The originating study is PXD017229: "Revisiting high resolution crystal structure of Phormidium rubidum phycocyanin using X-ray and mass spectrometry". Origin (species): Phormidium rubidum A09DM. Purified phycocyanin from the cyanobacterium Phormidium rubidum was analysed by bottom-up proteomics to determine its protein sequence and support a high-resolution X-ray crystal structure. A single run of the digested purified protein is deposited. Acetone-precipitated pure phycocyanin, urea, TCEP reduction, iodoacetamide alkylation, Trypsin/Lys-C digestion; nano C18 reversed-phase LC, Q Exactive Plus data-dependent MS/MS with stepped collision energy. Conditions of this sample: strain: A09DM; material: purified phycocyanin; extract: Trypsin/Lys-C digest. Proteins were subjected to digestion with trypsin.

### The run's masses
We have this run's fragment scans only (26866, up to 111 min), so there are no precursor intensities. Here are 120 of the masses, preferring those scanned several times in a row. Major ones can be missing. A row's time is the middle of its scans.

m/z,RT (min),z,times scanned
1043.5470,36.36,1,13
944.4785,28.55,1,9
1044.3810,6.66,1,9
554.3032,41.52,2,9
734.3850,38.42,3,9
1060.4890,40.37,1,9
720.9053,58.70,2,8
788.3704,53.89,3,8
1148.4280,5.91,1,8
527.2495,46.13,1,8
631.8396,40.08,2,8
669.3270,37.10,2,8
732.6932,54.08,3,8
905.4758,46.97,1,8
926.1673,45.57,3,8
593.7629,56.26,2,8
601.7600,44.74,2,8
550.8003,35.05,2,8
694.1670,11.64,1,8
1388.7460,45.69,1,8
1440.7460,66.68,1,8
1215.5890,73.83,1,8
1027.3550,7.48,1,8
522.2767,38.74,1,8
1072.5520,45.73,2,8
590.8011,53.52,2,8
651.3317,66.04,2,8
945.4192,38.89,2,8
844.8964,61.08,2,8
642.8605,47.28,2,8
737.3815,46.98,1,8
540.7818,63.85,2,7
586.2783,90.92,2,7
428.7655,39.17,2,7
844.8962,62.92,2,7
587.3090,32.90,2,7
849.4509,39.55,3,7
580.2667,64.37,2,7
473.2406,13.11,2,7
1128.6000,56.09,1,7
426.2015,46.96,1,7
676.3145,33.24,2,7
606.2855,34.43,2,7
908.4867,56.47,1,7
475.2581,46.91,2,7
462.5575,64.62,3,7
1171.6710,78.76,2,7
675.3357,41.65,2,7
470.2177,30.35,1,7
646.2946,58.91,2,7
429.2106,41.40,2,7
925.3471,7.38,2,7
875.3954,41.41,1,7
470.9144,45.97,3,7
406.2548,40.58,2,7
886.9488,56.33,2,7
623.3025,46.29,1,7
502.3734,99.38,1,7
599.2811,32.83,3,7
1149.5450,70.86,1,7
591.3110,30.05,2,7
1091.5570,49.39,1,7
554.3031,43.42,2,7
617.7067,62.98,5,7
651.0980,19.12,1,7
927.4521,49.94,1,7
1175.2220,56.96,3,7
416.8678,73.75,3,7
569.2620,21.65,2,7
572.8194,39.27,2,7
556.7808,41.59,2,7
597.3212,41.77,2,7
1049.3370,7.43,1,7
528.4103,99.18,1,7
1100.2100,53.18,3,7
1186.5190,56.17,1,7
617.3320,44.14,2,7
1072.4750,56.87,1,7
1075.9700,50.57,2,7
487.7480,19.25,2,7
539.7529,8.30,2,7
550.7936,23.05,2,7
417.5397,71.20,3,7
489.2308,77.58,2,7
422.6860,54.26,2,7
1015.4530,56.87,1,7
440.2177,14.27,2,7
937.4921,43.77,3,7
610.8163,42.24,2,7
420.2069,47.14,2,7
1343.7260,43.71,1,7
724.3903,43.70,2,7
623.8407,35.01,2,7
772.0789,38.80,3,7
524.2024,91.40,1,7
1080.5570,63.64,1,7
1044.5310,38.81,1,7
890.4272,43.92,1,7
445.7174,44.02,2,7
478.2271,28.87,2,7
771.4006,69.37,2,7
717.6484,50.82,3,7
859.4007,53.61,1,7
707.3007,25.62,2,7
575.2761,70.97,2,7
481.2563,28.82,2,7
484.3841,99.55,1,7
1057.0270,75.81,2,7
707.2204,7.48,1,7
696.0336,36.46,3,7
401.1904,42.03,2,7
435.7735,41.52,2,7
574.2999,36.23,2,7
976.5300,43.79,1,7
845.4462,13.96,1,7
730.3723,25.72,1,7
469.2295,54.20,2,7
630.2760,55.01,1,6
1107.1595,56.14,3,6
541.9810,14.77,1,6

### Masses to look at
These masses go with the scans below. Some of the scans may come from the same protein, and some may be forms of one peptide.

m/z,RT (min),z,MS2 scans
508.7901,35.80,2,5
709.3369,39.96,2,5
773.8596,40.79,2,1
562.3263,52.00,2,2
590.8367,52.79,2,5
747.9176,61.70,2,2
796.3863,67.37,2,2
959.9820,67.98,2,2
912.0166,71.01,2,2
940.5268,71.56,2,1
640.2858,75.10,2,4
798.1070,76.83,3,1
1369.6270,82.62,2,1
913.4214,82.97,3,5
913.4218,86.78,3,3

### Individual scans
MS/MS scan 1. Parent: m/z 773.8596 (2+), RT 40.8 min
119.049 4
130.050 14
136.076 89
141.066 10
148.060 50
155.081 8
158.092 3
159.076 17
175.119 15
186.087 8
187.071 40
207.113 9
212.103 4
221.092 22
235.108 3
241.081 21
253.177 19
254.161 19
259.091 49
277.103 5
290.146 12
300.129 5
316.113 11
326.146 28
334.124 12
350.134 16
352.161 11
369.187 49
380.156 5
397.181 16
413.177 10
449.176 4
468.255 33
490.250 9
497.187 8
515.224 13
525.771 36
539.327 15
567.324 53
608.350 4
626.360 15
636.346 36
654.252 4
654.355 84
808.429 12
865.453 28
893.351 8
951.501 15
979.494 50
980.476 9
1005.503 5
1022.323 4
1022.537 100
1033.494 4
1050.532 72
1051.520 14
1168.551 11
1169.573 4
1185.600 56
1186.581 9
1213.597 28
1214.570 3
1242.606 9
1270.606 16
Ions assigned:
130.050  y1-H2O
136.076  Y immonium
148.060  y1
155.081  int PG
158.092  int NA-CO
159.076  int GE-CO
186.087  int NA
187.071  int GE
207.113  int AY-CO
212.103  int PGG
221.092  int YG
235.108  int AY
254.161  b2
259.091  y2-H2O
277.103  y2
300.129  int GGNA
316.113  y3-H2O
326.146  int PGGN
334.124  y3
350.134  int YGE
352.161  b3-NH3
369.187  b3
397.181  int PGGNA
468.255  b4
490.250  b10++
497.187  y4
525.771  b11++
539.327  a5
567.324  b5
626.360  a6
636.346  b6-H2O
654.355  b6
808.429  b8
865.453  b9
951.501  a10
979.494  b10
1022.537  a11
1050.532  b11
1185.600  a12
1213.597  b12
1270.606  b13
Suggested sequence: RPDVVSPGGNAYGEE
Match probability: 99%
Alternative assignments: none
Protein: Allophycocyanin (apcA, A0A078K1U6, Phormidium rubidum)

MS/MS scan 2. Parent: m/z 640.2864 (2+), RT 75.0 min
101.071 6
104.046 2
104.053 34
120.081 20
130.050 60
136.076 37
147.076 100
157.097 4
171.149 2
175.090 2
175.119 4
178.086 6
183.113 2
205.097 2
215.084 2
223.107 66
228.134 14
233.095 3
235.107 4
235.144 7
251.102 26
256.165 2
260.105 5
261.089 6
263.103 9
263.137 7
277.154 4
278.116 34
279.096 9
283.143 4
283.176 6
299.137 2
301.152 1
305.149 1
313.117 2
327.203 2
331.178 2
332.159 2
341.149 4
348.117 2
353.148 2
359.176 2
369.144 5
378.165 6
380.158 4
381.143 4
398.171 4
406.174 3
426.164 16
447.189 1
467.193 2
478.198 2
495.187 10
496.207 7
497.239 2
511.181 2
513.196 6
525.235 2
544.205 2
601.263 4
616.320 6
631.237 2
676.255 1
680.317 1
Ions assigned:
101.071  Q immonium
104.053  M immonium
120.081  F immonium
130.050  y1-NH3
136.076  Y immonium
147.076  y1
157.097  int VG
223.107  a2
228.134  int VGA
233.095  b2-H2O
235.107  int FD-CO
235.144  int YV-CO
251.102  b2
256.165  int VVG
260.105  y2-H2O
261.089  y2-NH3
263.103  int FD
263.137  int YV
278.116  y2
279.096  int DY
327.203  int VVGA
359.176  int VGAM
378.165  int DYV
380.158  b3-H2O
398.171  b3
406.174  y4
426.164  int YFD
495.187  b4-H2O
513.196  b4
525.235  int FDYV
676.255  b5
Suggested sequence: SYFDYVVGAMQ
Match probability: 99%
Alternative assignments: none
Protein: Allophycocyanin (apcA, A0A078K1U6, Phormidium rubidum)

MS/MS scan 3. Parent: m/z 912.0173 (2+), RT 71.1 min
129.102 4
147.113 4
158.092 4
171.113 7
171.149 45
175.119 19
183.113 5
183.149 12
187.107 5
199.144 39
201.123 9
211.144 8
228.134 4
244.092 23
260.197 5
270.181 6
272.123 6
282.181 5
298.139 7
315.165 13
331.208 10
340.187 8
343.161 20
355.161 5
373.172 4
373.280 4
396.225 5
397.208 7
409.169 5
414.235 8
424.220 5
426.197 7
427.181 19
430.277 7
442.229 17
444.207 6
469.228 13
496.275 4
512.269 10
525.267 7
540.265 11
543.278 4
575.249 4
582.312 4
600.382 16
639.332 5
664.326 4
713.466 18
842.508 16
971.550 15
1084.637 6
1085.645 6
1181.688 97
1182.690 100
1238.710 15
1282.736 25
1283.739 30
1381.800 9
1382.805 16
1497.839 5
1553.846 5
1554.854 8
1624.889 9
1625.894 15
Ions assigned:
158.092  y1-NH3
171.113  int VA
171.149  a2
175.119  y1
183.113  int VT-H2O
183.149  int PI-CO
199.144  b2
201.123  int VT
211.144  int PI
228.134  int VAG
244.092  int AGD
270.181  b3
272.123  int GDV
331.208  y3
340.187  int PIE
343.161  int VAGD
373.172  int GDVT
414.235  a5
424.220  b5-H2O
430.277  y4
442.229  b5
469.228  int PIEE
582.312  int PIEEI
600.382  y6
639.332  int PIEEIG
713.466  y7
842.508  y8
971.550  y9
1084.637  y10
1085.645  y10 isotope
1181.688  y11
1182.690  y11 isotope
1282.736  y12
1283.739  y12 isotope
1381.800  y13
1553.846  y15
1554.854  y15 isotope
1624.889  y16
1625.894  y16 isotope
Suggested sequence: VVAGDVTPIEEIGLVGVR
Match probability: 99%
Alternative assignments: none
Protein: Allophycocyanin (apcA, A0A078K1U6, Phormidium rubidum)

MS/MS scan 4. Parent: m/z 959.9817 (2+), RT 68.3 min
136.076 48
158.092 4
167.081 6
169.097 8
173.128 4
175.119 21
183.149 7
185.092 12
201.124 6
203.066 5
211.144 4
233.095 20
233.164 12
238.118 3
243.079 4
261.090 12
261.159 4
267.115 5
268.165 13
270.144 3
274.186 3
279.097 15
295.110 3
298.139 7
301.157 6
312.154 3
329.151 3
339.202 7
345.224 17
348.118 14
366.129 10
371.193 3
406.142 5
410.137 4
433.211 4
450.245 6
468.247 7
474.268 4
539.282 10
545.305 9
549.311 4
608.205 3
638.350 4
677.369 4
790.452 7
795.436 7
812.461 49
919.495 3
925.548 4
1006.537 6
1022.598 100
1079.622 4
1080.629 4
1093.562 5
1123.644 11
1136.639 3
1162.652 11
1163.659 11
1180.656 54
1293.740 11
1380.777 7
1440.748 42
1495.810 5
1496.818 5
Ions assigned:
136.076  Y immonium
158.092  y1-NH3
169.097  int PA
173.128  int SL-CO
175.119  y1
183.149  int PI-CO
201.124  int SL
203.066  int N(+0.98)S
211.144  int PI
233.095  a2
243.079  b2-H2O
261.090  b2
267.115  int MY-CO
268.165  int PAV
274.186  y2
279.097  int YN(+0.98)
295.110  int MY
339.202  int PAVA
345.224  y3
348.118  int YN(+0.98)S-H2O
366.129  int YN(+0.98)S
371.193  int AVAE
406.142  b3-H2O
410.137  int MYN(+0.98)
468.247  int PAVAE
474.268  y4
539.282  int PAVAEA
545.305  y5
608.205  b5-H2O
795.436  y8-NH3
812.461  y8
925.548  y9
1022.598  y10
1123.644  y11
1162.652  y12-H2O
1163.659  y12-H2O isotope
1180.656  y12
1293.740  y13
1380.777  y14
1495.810  y15
1496.818  y15 isotope
Suggested sequence: EMYN(+0.98)SLGTPIPAVAEAVR
Match probability: 90%
Alternative assignments: none
Protein: Allophycocyanin (apcA, A0A078K1U6, Phormidium rubidum)

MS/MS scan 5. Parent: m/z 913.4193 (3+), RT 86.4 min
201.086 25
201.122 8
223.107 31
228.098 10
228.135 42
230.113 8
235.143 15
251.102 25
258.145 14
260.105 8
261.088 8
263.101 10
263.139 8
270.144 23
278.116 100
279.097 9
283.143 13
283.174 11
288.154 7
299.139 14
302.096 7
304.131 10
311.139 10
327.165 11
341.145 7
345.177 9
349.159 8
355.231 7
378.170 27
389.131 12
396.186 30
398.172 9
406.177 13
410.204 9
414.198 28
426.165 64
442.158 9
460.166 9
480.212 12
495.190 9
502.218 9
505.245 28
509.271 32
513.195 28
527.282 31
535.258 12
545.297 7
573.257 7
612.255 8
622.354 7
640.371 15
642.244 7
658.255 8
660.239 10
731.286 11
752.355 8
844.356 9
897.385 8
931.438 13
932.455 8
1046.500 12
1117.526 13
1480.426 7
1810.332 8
Ions assigned:
228.135  int VGA
230.113  int AAS
258.145  b3
260.105  y2-H2O
261.088  y2-NH3
270.144  int SSL-H2O
278.116  y2
288.154  int SSL
302.096  int GEN(+0.98)
327.165  b4-H2O
345.177  b4
349.159  y3
389.131  int SGEN(+0.98)
398.172  int SYF
406.177  y4
414.198  b5-H2O
426.165  int YFD
505.245  y5
513.195  int SYFD
527.282  b6-H2O
545.297  b6
640.371  b7-H2O
1046.500  b11
1117.526  b12
Suggested sequence: SVASSLLSGEN(+0.98)AAEAASYFDYVVGAMQ
Match probability: 90%
Alternative assignments: none
Protein: Allophycocyanin (apcA, A0A078K1U6, Phormidium rubidum)

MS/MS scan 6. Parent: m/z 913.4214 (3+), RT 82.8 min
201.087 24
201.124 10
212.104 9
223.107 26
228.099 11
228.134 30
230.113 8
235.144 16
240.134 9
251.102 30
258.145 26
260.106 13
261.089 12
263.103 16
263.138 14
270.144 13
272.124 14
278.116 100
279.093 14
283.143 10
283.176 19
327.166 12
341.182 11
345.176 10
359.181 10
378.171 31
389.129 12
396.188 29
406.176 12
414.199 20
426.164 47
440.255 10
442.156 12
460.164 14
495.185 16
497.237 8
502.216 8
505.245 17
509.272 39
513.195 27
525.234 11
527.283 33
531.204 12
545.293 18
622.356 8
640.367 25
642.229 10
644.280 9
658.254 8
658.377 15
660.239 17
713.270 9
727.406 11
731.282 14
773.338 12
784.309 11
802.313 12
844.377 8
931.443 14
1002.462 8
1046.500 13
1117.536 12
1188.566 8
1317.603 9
The same precursor as scan 5, but 4 min earlier. Recurring here: scan 5's b3, b4, b6, b11, b12, y2, y4 and y5.
Ions assigned:
212.104  int AAS-H2O
228.134  int VGA
230.113  int AAS
240.134  b3-H2O
258.145  b3
260.106  y2-H2O
261.089  y2-NH3
272.124  int AAE
278.116  y2
327.166  b4-H2O
345.176  b4
389.129  int SGEN(+0.98)
406.176  y4
414.199  b5-H2O
426.164  int YFD
505.245  y5
513.195  int SYFD
525.234  int FDYV
527.283  b6-H2O
545.293  b6
640.367  b7-H2O
658.377  b7
1046.500  b11
1117.536  b12
1188.566  b13
Suggested sequence: SVASSLLSGEN(+0.98)AAEAASYFDYVVGAMQ
Match probability: 85%
Alternative assignments: none
Protein: Allophycocyanin (apcA, A0A078K1U6, Phormidium rubidum)

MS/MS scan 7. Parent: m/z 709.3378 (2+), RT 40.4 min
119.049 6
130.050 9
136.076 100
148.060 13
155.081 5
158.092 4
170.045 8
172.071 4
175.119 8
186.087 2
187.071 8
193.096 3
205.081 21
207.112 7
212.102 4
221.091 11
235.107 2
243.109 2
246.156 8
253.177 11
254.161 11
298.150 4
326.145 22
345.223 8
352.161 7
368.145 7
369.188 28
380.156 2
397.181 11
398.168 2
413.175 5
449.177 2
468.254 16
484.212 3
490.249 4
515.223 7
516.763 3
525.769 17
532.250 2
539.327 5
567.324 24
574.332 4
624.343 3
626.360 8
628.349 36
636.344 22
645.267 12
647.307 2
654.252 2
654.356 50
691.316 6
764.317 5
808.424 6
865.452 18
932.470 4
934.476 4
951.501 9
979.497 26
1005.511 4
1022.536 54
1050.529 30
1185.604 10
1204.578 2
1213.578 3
Compared with scan 1, this peptide measures about 129.04 Da lighter. The peaks in common include scan 1's b6, b8, b9, b10, b10++, b11, b11++ and y1. Shifted by that mass: scan 1's y3 to 205.081 (y2 here), y4 to 368.145 (y3 here).
Ions assigned:
130.050  y1-H2O
136.076  Y immonium
148.060  y1
155.081  int PG
158.092  int NA-CO
172.071  int GN
186.087  int NA
187.071  y2-H2O
193.096  int YG-CO
205.081  y2
207.112  int AY-CO
212.102  int PGG
221.091  int YG
235.107  int AY
243.109  int GNA
254.161  b2
326.145  int PGGN
352.161  b3-NH3
368.145  y3
369.188  b3
397.181  int PGGNA
468.254  b4
490.249  b10++
516.763  b11-H2O++
525.769  b11++
539.327  a5
567.324  b5
626.360  a6
636.344  b6-H2O
654.356  b6
764.317  y8
808.424  b8
865.452  b9
951.501  a10
979.497  b10
1022.536  a11
1050.529  b11
Suggested sequence: RPDVVSPGGNAYGE
Match probability: 99%
Alternative assignments: none
Protein: Allophycocyanin (apcA, A0A078K1U6, Phormidium rubidum)

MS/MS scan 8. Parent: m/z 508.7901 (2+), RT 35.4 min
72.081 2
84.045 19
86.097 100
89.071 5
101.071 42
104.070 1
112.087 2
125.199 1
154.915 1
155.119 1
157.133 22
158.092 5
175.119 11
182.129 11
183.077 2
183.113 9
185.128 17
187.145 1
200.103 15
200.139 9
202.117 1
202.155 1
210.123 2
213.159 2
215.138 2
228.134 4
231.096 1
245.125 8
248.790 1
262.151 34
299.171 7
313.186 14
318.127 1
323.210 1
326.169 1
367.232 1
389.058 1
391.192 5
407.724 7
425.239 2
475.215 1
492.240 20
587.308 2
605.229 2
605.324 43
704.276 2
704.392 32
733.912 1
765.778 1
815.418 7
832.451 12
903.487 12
Ions assigned:
72.081  V immonium
84.045  E-H2O immonium
86.097  L/I immonium
101.071  Q immonium
112.087  R-NH3 immonium
157.133  a2
158.092  y1-NH3
175.119  y1
185.128  b2
187.145  int LT-CO
200.103  int AQ
200.139  int QV-CO
213.159  int VL
215.138  int LT
228.134  int QV
231.096  int TE
245.125  y2-NH3
262.151  y2
299.171  int AQV
313.186  b3
318.127  int TES
391.192  y3
407.724  y7-H2O++
475.215  y4-NH3
492.240  y4
587.308  y5-H2O
605.324  y5
704.392  y6
815.418  y7-NH3
832.451  y7
903.487  y8
Suggested sequence: IAQVLTESR
Match probability: 99%
Alternative assignments: none
Protein: Allophycocyanin (apcA, A0A078K1U6, Phormidium rubidum)

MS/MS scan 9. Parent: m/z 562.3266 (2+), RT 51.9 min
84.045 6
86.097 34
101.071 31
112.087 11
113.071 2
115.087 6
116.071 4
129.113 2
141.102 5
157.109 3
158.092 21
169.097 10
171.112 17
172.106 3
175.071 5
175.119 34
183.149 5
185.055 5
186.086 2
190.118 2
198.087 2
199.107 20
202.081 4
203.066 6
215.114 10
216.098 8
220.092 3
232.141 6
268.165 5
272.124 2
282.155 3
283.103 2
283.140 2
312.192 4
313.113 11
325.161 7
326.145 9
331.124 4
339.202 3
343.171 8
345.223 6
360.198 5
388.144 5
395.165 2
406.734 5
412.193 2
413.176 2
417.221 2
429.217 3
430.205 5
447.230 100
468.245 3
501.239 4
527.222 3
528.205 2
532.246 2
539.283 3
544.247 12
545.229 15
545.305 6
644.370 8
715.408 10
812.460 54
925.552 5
Compared with scan 4, the neutral mass is about 795.31 Da lighter. Shared peaks include scan 4's y1, y3, y5, y8 and y9.
Ions assigned:
84.045  E-H2O immonium
86.097  L/I immonium
112.087  R-NH3 immonium
129.113  R immonium
157.109  y1-H2O
158.092  y1-NH3
171.112  a2
175.119  y1
199.107  b2
268.165  int PAV
272.124  int AEA
312.192  b3
339.202  int PAVA
345.223  y3
406.734  y8++
468.245  int PAVAE
539.283  int PAVAEA
545.305  y5
644.370  y6
715.408  y7
812.460  y8
925.552  y9
Suggested sequence: TPIPAVAEAVR
Match probability: 99%
Alternative assignments: none
Protein: Allophycocyanin (apcA, A0A078K1U6, Phormidium rubidum)

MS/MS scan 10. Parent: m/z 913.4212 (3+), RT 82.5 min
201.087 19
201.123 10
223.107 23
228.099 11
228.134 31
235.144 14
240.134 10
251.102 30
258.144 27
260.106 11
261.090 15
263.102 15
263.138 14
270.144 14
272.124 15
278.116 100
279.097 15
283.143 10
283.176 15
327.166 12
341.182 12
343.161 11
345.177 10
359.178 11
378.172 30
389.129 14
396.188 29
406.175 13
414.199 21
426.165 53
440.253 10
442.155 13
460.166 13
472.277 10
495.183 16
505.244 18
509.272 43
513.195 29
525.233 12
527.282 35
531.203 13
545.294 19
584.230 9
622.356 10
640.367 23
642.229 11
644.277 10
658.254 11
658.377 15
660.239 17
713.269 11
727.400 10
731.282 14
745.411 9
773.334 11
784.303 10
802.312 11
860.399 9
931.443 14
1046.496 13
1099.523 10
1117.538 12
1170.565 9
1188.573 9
Same precursor as scan 6 and at about the same time. Shared peaks include that scan's b6, b7, b11, b12, b13, y2, y4 and y5.
Ions assigned:
228.134  int VGA
240.134  b3-H2O
258.144  b3
260.106  y2-H2O
261.090  y2-NH3
272.124  int AAE
278.116  y2
327.166  b4-H2O
343.161  int AAEA
345.177  b4
389.129  int SGEN(+0.98)
406.175  y4
414.199  b5-H2O
426.165  int YFD
505.244  y5
513.195  int SYFD
525.233  int FDYV
527.282  b6-H2O
545.294  b6
640.367  b7-H2O
658.377  b7
727.400  b8-H2O
745.411  b8
1046.496  b11
1099.523  b12-H2O
1117.538  b12
1170.565  b13-H2O
1188.573  b13
Suggested sequence: SVASSLLSGEN(+0.98)AAEAASYFDYVVGAMQ
Match probability: 85%
Alternative assignments: none
Protein: Allophycocyanin (apcA, A0A078K1U6, Phormidium rubidum)

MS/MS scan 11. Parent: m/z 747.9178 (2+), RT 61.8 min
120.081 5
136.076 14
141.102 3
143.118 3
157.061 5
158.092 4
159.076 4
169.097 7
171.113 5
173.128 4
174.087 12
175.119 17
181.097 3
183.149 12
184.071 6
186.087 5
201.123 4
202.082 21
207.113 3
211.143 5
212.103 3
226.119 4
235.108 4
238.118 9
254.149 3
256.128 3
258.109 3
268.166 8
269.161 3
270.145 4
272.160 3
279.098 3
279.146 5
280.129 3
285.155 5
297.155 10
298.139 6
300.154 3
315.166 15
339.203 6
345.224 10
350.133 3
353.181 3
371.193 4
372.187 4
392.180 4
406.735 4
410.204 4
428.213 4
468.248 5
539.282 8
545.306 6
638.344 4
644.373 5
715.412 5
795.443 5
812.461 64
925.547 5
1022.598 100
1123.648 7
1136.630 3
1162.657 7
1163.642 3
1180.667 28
Against scan 9, the neutral mass is about 371.18 Da heavier. The peaks in common include that scan's y1, y3, y5, y6, y7, y8, y8++ and y9.
Ions assigned:
141.102  int PA-CO
143.118  int LG-CO
158.092  y1-NH3
159.076  int GT
169.097  int PA
171.113  int LG
173.128  int SL-CO
174.087  a2
175.119  y1
183.149  int PI-CO
184.071  b2-H2O
201.123  int SL
202.082  b2
211.143  int PI
238.118  int GTP-H2O
254.149  int LGT-H2O
256.128  int GTP
268.166  int PAV
272.160  int LGT
297.155  b3-H2O
298.139  b3-NH3
300.154  int VAE
315.166  b3
339.203  int PAVA
345.224  y3
371.193  int AVAE
372.187  b4
406.735  y8++
468.248  int PAVAE
539.282  int PAVAEA
545.306  y5
644.373  y6
715.412  y7
812.461  y8
925.547  y9
1022.598  y10
1123.648  y11
1162.657  y12-H2O
1163.642  y12-NH3
1180.667  y12
Suggested sequence: NSLGTPIPAVAEAVR
Match probability: 99%
Alternative assignments: none
Protein: Allophycocyanin (apcA, A0A078K1U6, Phormidium rubidum)

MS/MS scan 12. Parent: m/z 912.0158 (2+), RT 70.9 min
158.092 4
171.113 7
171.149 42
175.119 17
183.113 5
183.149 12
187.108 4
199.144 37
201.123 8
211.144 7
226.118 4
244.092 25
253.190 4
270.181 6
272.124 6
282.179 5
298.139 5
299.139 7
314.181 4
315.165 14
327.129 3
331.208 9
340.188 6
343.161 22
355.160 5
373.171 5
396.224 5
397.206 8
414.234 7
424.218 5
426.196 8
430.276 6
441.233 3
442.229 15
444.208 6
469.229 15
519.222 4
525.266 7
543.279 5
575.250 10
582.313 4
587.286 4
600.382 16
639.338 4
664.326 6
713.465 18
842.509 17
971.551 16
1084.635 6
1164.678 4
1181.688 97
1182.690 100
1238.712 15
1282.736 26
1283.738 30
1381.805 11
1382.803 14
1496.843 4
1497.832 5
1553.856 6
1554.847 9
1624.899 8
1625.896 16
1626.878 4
The same precursor as scan 3 and at about the same time. Recurring here: that scan's y8, y9, y10, y11, y12, y13, y15 and y16.
Ions assigned:
158.092  y1-NH3
171.113  int VA
171.149  a2
175.119  y1
183.113  int VT-H2O
183.149  int PI-CO
199.144  b2
201.123  int VT
211.144  int PI
244.092  int AGD
270.181  b3
272.124  int GDV
314.181  y3-NH3
331.208  y3
340.188  int PIE
343.161  int VAGD
373.171  int GDVT
414.234  a5
424.218  b5-H2O
430.276  y4
441.233  int TPIE
442.229  b5
469.229  int PIEE
582.313  int PIEEI
600.382  y6
639.338  int PIEEIG
713.465  y7
842.509  y8
971.551  y9
1084.635  y10
1181.688  y11
1182.690  y11 isotope
1282.736  y12
1283.738  y12 isotope
1381.805  y13
1382.803  y13 isotope
1496.843  y14
1553.856  y15
1554.847  y15 isotope
1624.899  y16
1625.896  y16 isotope
Suggested sequence: VVAGDVTPIEEIGLVGVR
Match probability: 99%
Alternative assignments: none
Protein: Allophycocyanin (apcA, A0A078K1U6, Phormidium rubidum)

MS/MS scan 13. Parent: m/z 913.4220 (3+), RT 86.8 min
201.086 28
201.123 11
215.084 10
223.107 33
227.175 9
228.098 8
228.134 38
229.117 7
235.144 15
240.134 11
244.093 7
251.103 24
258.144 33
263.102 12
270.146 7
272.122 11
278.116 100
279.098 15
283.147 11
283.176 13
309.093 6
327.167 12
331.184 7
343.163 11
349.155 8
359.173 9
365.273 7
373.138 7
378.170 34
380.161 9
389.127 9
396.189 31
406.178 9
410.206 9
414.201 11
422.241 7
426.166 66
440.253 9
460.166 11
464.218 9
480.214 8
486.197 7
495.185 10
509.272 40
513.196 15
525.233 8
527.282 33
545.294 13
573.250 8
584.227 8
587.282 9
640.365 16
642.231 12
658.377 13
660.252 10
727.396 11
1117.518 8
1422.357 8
Same precursor as scan 6, but 4 min later. Shared peaks include that scan's b3, b6, b7, y2 and y4.
Ions assigned:
228.134  int VGA
240.134  b3-H2O
258.144  b3
272.122  int AAE
278.116  y2
327.167  b4-H2O
343.163  int AAEA
349.155  y3
359.173  int VGAM
373.138  int GEN(+0.98)A
389.127  int SGEN(+0.98)
406.178  y4
414.201  b5-H2O
426.166  int YFD
513.196  int SYFD
525.233  int FDYV
527.282  b6-H2O
545.294  b6
587.282  y6-NH3
640.365  b7-H2O
658.377  b7
727.396  b8-H2O
Suggested sequence: SVASSLLSGEN(+0.98)AAEAASYFDYVVGAMQ
Match probability: 85%
Alternative assignments: none
Protein: Allophycocyanin (apcA, A0A078K1U6, Phormidium rubidum)

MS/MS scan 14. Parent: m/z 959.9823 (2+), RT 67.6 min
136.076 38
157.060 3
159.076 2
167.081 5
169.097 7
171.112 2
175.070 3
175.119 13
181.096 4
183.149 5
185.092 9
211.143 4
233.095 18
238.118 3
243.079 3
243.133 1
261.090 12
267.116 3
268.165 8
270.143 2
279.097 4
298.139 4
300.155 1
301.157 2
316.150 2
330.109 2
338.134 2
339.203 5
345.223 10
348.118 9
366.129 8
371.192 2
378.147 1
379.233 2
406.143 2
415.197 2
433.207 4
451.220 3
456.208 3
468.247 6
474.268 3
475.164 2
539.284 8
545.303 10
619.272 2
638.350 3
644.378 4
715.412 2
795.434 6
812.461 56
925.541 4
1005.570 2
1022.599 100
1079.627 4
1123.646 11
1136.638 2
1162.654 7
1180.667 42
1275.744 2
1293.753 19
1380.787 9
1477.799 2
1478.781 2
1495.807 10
Same precursor as scan 4. The peaks in common include scan 4's y8, y9, y10, y11, y12, y13, y14 and y15.
Ions assigned:
136.076  Y immonium
159.076  int GT
169.097  int PA
171.112  int LG
175.119  y1
183.149  int PI-CO
211.143  int PI
233.095  a2
243.079  b2-H2O
261.090  b2
268.165  int PAV
279.097  int YN(+0.98)
298.139  int N(+0.98)SL-H2O
300.155  int VAE
316.150  int N(+0.98)SL
339.203  int PAVA
345.223  y3
348.118  int YN(+0.98)S-H2O
366.129  int YN(+0.98)S
371.192  int AVAE
379.233  int PIPA
406.143  b3-H2O
468.247  int PAVAE
474.268  y4
539.284  int PAVAEA
545.303  y5
644.378  y6
715.412  y7
795.434  y8-NH3
812.461  y8
925.541  y9
1005.570  y10-NH3
1022.599  y10
1123.646  y11
1162.654  y12-H2O
1180.667  y12
1275.744  y13-H2O
1293.753  y13
1380.787  y14
1477.799  y15-H2O
1478.781  y15-NH3
1495.807  y15
Suggested sequence: EMYN(+0.98)SLGTPIPAVAEAVR
Match probability: 90%
Alternative assignments: none
Protein: Allophycocyanin (apcA, A0A078K1U6, Phormidium rubidum)

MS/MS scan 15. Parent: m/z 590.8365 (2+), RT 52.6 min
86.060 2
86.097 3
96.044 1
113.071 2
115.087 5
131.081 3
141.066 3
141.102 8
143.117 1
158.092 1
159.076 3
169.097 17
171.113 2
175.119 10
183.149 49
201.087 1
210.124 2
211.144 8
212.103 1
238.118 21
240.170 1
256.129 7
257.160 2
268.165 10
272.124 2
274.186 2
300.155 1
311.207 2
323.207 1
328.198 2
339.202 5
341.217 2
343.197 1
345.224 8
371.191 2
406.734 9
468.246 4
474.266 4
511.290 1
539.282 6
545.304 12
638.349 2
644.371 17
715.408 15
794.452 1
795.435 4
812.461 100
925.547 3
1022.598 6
Relative to scan 9, this peptide measures about 57.02 Da heavier. Shared peaks include that scan's y1, y3, y5, y6, y7, y8, y8++ and y9. Shifted by that mass: scan 9's b2 to 256.129 (b3 here).
Ions assigned:
86.097  L/I immonium
131.081  a2
141.066  b2-H2O
141.102  int PA-CO
143.117  int AV-CO
158.092  y1-NH3
159.076  b2
169.097  int PA
171.113  int AV
175.119  y1
183.149  int PI-CO
201.087  int AE
211.144  int PI
238.118  b3-H2O
256.129  b3
257.160  y2-NH3
268.165  int PAV
272.124  int AEA
274.186  y2
300.155  int VAE
328.198  y3-NH3
339.202  int PAVA
345.224  y3
371.191  int AVAE
406.734  y8++
468.246  int PAVAE
474.266  y4
539.282  int PAVAEA
545.304  y5
644.371  y6
715.408  y7
794.452  y8-H2O
795.435  y8-NH3
812.461  y8
925.547  y9
1022.598  y10
Suggested sequence: GTPIPAVAEAVR
Match probability: 99%
Alternative assignments: none
Protein: Allophycocyanin (apcA, A0A078K1U6, Phormidium rubidum)

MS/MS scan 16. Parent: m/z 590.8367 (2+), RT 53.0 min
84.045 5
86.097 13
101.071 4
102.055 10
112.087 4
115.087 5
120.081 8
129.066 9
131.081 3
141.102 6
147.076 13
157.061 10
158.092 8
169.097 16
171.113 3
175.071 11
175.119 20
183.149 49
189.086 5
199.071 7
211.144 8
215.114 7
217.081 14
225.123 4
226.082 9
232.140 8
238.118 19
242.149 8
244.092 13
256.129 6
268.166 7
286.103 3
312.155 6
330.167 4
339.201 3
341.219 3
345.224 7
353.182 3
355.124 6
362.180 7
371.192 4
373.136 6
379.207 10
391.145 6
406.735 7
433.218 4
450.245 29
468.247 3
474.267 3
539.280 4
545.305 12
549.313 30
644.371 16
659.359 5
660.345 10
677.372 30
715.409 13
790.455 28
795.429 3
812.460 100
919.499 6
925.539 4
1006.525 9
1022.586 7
The same precursor as scan 15 and at about the same time. Recurring here: that scan's y3, y4, y5, y6, y7, y8, y8++ and y9.
Ions assigned:
84.045  E-H2O immonium
86.097  L/I immonium
102.055  E immonium
112.087  R-NH3 immonium
131.081  a2
158.092  y1-NH3
175.119  y1
238.118  b3-H2O
242.149  int AVA
256.129  b3
268.166  int PAV
339.201  int PAVA
345.224  y3
371.192  int AVAE
406.735  y8++
468.247  int PAVAE
474.267  y4
539.280  int PAVAEA
545.305  y5
644.371  y6
715.409  y7
795.429  y8-NH3
812.460  y8
925.539  y9
Suggested sequence: GTPIPAVAEAVR
Match probability: 99%
Alternative assignments: none
Protein: Allophycocyanin (apcA, A0A078K1U6, Phormidium rubidum)

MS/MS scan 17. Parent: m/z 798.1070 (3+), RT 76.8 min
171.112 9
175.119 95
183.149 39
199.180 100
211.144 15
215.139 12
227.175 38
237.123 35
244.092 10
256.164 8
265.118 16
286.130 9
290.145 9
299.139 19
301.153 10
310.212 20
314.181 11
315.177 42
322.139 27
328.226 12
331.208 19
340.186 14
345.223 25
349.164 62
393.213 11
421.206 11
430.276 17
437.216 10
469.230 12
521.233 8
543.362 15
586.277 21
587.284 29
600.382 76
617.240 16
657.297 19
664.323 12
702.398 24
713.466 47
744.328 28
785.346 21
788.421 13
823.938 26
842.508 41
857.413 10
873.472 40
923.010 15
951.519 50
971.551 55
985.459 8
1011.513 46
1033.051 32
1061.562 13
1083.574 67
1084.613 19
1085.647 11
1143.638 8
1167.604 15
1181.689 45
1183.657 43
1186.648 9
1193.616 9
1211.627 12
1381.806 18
Against scan 3, this peptide measures about 569.28 Da heavier. Shared peaks include that scan's y3, y4, y6, y7, y8, y9, y11 and y13. Shifted by that mass: scan 3's b5 to 1011.513 (b10 here).
Ions assigned:
171.112  int VA
175.119  y1
183.149  int PI-CO
199.180  a2
211.144  int PI
215.139  int IT
227.175  b2
237.123  int TY-CO
256.164  int GVV
265.118  int TY
310.212  b3-H2O
314.181  y3-NH3
322.139  int TYG
328.226  b3
331.208  y3
340.186  int PIE
421.206  int TYGV
430.276  y4
469.230  int PIEE
543.362  y5
600.382  y6
713.466  y7
788.421  y15++
823.938  y16++
842.508  y8
873.472  y17++
923.010  y18++
951.519  y19++
971.551  y9
1011.513  b10
1033.051  y20++
1083.574  y21++
1181.689  y11
1193.616  b12-H2O
1211.627  b12
1381.806  y13
Suggested sequence: LITYGVVAGDVTPIEEIGLVGVR, carrying a sodium ion in place of a proton (+21.982 Da) at an undetermined site
Match probability: 90%
Alternative assignments: none
Protein: Allophycocyanin (apcA, A0A078K1U6, Phormidium rubidum)

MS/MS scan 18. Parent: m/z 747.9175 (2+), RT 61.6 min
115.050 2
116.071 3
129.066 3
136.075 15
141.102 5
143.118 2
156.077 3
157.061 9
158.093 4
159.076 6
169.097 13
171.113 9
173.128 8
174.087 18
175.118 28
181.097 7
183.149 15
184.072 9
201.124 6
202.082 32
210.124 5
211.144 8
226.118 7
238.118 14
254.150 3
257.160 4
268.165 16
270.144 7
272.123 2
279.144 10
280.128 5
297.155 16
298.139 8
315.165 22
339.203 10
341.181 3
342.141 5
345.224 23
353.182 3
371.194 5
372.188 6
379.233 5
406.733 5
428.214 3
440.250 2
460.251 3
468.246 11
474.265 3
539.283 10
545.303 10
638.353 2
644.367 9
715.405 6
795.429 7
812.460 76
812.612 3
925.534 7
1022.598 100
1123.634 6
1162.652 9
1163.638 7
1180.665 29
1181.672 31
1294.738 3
Same precursor as scan 11 and at about the same time. Recurring here: that scan's y6, y7, y8, y8++, y9, y10, y11 and y12.
Ions assigned:
141.102  int PA-CO
143.118  int LG-CO
158.093  y1-NH3
159.076  int GT
169.097  int PA
171.113  int LG
173.128  int SL-CO
174.087  a2
175.118  y1
183.149  int PI-CO
184.072  b2-H2O
201.124  int SL
202.082  b2
211.144  int PI
257.160  y2-NH3
268.165  int PAV
272.123  int AEA
297.155  b3-H2O
298.139  b3-NH3
315.165  b3
339.203  int PAVA
345.224  y3
371.194  int AVAE
372.188  b4
379.233  int PIPA
406.733  y8++
468.246  int PAVAE
474.265  y4
539.283  int PAVAEA
545.303  y5
644.367  y6
715.405  y7
795.429  y8-NH3
812.460  y8
925.534  y9
1022.598  y10
1123.634  y11
1162.652  y12-H2O
1163.638  y12-NH3
1180.665  y12
1181.672  y12 isotope
Suggested sequence: NSLGTPIPAVAEAVR
Match probability: 99%
Alternative assignments: none
Protein: Allophycocyanin (apcA, A0A078K1U6, Phormidium rubidum)

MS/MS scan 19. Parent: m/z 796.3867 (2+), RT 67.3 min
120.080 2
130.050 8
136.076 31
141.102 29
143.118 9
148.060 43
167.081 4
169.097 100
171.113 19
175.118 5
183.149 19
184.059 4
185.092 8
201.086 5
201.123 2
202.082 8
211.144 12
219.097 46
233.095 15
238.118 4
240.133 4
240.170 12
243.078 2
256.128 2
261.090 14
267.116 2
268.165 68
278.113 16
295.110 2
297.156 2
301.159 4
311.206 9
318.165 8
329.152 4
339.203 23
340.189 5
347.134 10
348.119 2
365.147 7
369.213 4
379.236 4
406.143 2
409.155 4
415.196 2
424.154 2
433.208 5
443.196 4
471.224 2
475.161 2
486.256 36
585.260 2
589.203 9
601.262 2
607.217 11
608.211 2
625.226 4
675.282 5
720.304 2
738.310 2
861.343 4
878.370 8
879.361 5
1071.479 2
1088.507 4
Ions assigned:
130.050  y1-H2O
136.076  Y immonium
148.060  y1
201.086  y2-H2O
219.097  y2
233.095  a2
238.118  int GTP-H2O
243.078  b2-H2O
256.128  int GTP
261.090  b2
268.165  int PAV
318.165  y3
339.203  int PAVA
347.134  int YNS-H2O
365.147  int YNS
369.213  int LGTP
379.236  int PIPA
406.143  b3-H2O
409.155  int MYN
424.154  b3
486.256  y5
607.217  b5-H2O
625.226  b5
720.304  b6-H2O
738.310  b6
878.370  b8-H2O
879.361  b8-NH3
1088.507  b10-H2O
Suggested sequence: EMYNSLGTPIPAVAE
Match probability: 99%
Alternative assignments: none
Protein: Allophycocyanin (apcA, A0A078K1U6, Phormidium rubidum)

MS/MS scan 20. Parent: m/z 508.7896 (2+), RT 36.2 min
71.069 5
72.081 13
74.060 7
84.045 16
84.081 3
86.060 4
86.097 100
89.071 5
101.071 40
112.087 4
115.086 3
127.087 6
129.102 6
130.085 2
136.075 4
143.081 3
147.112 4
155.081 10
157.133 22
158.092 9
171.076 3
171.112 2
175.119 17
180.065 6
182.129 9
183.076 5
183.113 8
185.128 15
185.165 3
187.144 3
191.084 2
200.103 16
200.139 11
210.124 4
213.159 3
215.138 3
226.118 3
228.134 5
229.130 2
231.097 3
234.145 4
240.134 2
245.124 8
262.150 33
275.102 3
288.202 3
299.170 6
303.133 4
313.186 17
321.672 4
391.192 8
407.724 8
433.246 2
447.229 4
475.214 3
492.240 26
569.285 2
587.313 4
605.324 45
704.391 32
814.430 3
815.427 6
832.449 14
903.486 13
Same precursor as scan 8. Shared peaks include scan 8's y1, y2, y3, y4, y5, y6, y7 and y8.
Ions assigned:
72.081  V immonium
74.060  T immonium
84.045  E-H2O immonium
86.097  L/I immonium
101.071  Q immonium
112.087  R-NH3 immonium
157.133  a2
158.092  y1-NH3
175.119  y1
185.128  b2
185.165  int VL-CO
187.144  int LT-CO
200.103  int AQ
200.139  int QV-CO
213.159  int VL
215.138  int LT
228.134  int QV
231.097  int TE
245.124  y2-NH3
262.150  y2
299.170  int AQV
313.186  b3
391.192  y3
407.724  y7-H2O++
475.214  y4-NH3
492.240  y4
587.313  y5-H2O
605.324  y5
704.391  y6
815.427  y7-NH3
832.449  y7
903.486  y8
Suggested sequence: IAQVLTESR
Match probability: 99%
Alternative assignments: none
Protein: Allophycocyanin (apcA, A0A078K1U6, Phormidium rubidum)

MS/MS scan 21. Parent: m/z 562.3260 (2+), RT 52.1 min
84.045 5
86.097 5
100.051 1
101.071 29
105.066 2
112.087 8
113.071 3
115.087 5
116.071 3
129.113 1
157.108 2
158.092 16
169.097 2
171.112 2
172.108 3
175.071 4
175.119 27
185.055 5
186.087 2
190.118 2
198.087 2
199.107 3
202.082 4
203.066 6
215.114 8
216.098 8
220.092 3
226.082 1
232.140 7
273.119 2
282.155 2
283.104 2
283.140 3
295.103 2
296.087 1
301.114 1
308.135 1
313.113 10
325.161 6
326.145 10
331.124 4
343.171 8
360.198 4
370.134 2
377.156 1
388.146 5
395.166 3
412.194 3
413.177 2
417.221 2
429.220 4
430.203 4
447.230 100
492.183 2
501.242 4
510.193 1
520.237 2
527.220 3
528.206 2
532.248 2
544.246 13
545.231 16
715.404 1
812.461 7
Ions assigned:
84.045  E-H2O immonium
86.097  L/I immonium
112.087  R-NH3 immonium
129.113  R immonium
157.108  y1-H2O
158.092  y1-NH3
171.112  a2
175.119  y1
199.107  b2
715.404  y7
812.461  y8
Suggested sequence: TPIPAVAEAVR
Match probability: 40%
Alternative assignments: none
Protein: Allophycocyanin (apcA, A0A078K1U6, Phormidium rubidum), if the peptide is right

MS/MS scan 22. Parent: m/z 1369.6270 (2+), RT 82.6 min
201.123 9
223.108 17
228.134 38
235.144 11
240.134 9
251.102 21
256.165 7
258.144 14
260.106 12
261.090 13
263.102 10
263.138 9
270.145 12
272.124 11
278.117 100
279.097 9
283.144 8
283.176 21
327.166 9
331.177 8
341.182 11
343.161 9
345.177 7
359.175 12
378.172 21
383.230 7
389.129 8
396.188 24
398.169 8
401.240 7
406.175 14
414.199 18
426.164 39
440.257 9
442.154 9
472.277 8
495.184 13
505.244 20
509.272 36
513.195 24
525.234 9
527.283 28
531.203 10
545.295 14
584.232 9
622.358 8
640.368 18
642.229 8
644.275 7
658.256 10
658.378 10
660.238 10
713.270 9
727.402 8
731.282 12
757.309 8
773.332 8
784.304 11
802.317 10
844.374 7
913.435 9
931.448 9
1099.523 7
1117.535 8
Same neutral mass as scan 10, in a different charge state and at about the same time. Shared peaks include scan 10's b3, b4, b6, b7, b12, y2, y4 and y5.
Ions assigned:
228.134  int VGA
240.134  b3-H2O
256.165  int VVG
258.144  b3
260.106  y2-H2O
261.090  y2-NH3
272.124  int AAE
278.117  y2
327.166  b4-H2O
343.161  int AAEA
345.177  b4
359.175  int VGAM
389.129  int SGEN(+0.98)
398.169  int SYF
401.240  int SSLL
406.175  y4
414.199  b5-H2O
426.164  int YFD
505.244  y5
513.195  int SYFD
525.234  int FDYV
527.283  b6-H2O
545.295  b6
640.368  b7-H2O
658.378  b7
727.402  b8-H2O
1099.523  b12-H2O
1117.535  b12
Suggested sequence: SVASSLLSGEN(+0.98)AAEAASYFDYVVGAMQ
Match probability: 85%
Alternative assignments: none
Protein: Allophycocyanin (apcA, A0A078K1U6, Phormidium rubidum)

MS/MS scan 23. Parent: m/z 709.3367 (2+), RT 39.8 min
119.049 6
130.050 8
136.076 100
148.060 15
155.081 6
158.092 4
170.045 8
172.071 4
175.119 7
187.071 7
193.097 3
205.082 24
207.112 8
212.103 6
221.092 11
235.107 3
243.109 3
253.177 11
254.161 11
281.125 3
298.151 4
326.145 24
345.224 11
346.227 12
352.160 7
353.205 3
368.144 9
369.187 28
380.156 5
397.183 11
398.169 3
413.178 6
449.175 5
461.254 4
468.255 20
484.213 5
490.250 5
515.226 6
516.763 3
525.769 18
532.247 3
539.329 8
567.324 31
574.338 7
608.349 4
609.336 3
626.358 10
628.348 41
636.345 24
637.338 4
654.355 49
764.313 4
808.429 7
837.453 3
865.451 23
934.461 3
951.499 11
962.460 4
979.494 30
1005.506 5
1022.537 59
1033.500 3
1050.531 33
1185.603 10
The same precursor as scan 7. Recurring here: scan 7's b10, b10++, b11, b11++, y1, y2, y3 and y8.
Ions assigned:
130.050  y1-H2O
136.076  Y immonium
148.060  y1
155.081  int PG
172.071  int GN
187.071  y2-H2O
193.097  int YG-CO
205.082  y2
207.112  int AY-CO
212.103  int PGG
221.092  int YG
235.107  int AY
243.109  int GNA
254.161  b2
326.145  int PGGN
352.160  b3-NH3
368.144  y3
369.187  b3
397.183  int PGGNA
468.255  b4
490.250  b10++
516.763  b11-H2O++
525.769  b11++
539.329  a5
567.324  b5
626.358  a6
636.345  b6-H2O
654.355  b6
764.313  y8
808.429  b8
837.453  a9
865.451  b9
951.499  a10
962.460  b10-NH3
979.494  b10
1022.537  a11
1033.500  b11-NH3
1050.531  b11
Suggested sequence: RPDVVSPGGNAYGE
Match probability: 99%
Alternative assignments: none
Protein: Allophycocyanin (apcA, A0A078K1U6, Phormidium rubidum)

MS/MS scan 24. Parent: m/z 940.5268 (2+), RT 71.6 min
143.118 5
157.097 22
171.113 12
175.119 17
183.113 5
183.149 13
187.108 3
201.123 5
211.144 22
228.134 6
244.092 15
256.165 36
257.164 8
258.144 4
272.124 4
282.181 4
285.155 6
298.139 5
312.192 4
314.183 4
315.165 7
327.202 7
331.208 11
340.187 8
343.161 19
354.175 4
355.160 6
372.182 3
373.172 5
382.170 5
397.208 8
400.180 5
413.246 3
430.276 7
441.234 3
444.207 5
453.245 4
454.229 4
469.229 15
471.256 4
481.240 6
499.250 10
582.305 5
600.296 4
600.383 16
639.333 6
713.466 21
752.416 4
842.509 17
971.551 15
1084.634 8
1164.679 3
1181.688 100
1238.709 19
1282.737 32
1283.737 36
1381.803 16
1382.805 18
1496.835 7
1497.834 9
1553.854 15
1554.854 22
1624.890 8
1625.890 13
Against scan 3, this peptide measures about 57.02 Da heavier. Shared peaks include that scan's y8, y9, y10, y11, y12, y13, y15 and y16. Moved by the same mass: that scan's b2 to 256.165 (b3 here), b3 to 327.202 (b4 here), b5 to 499.250 (b6 here).
Ions assigned:
143.118  int VA-CO
157.097  b2
171.113  int VA
175.119  y1
183.113  int VT-H2O
183.149  int PI-CO
201.123  int VT
211.144  int PI
228.134  int VAG
244.092  int AGD
256.165  b3
257.164  y2-NH3
272.124  int GDV
312.192  int TPI
314.183  y3-NH3
327.202  b4
331.208  y3
340.187  int PIE
343.161  int VAGD
373.172  int GDVT
413.246  y4-NH3
430.276  y4
441.234  int TPIE
469.229  int PIEE
471.256  a6
481.240  b6-H2O
499.250  b6
600.383  y6
639.333  int PIEEIG
713.466  y7
842.509  y8
971.551  y9
1084.634  y10
1181.688  y11
1282.737  y12
1283.737  y12 isotope
1381.803  y13
1382.805  y13 isotope
1496.835  y14
1497.834  y14 isotope
1553.854  y15
1554.854  y15 isotope
1624.890  y16
1625.890  y16 isotope
Suggested sequence: GVVAGDVTPIEEIGLVGVR
Match probability: 99%
Alternative assignments: none
Protein: Allophycocyanin (apcA, A0A078K1U6, Phormidium rubidum)

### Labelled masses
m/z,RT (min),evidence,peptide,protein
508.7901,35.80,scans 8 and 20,IAQVLTESR,apcA
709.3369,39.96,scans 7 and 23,RPDVVSPGGNAYGE,apcA
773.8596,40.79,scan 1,RPDVVSPGGNAYGEE,apcA
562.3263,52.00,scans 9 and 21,TPIPAVAEAVR,apcA
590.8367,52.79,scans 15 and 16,GTPIPAVAEAVR,apcA
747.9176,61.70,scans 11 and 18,NSLGTPIPAVAEAVR,apcA
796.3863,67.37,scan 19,EMYNSLGTPIPAVAE,apcA
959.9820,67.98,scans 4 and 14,EMYN(+0.98)SLGTPIPAVAEAVR,apcA
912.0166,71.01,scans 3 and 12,VVAGDVTPIEEIGLVGVR,apcA
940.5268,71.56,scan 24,GVVAGDVTPIEEIGLVGVR,apcA
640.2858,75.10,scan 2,SYFDYVVGAMQ,apcA
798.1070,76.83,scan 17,"LITYGVVAGDVTPIEEIGLVGVR and a sodium ion in place of a proton (+21.982 Da), position not fixed by the fragments",apcA
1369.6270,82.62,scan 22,SVASSLLSGEN(+0.98)AAEAASYFDYVVGAMQ,apcA
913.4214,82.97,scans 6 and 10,SVASSLLSGEN(+0.98)AAEAASYFDYVVGAMQ,apcA
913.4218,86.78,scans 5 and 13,SVASSLLSGEN(+0.98)AAEAASYFDYVVGAMQ,apcA

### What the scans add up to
- Scans 1, 2, 3, 4, 5, 6, 7, 8, 9, 10, 11, 12, 13, 14, 15, 16, 17, 18, 19, 20, 22, 23 and 24: 13 peptides of Allophycocyanin (apcA, A0A078K1U6, Phormidium rubidum). These scans cover residues 31-39, 54-68, 83-123 and 127-153 of its 153 residues. Scan 21 may belong here too.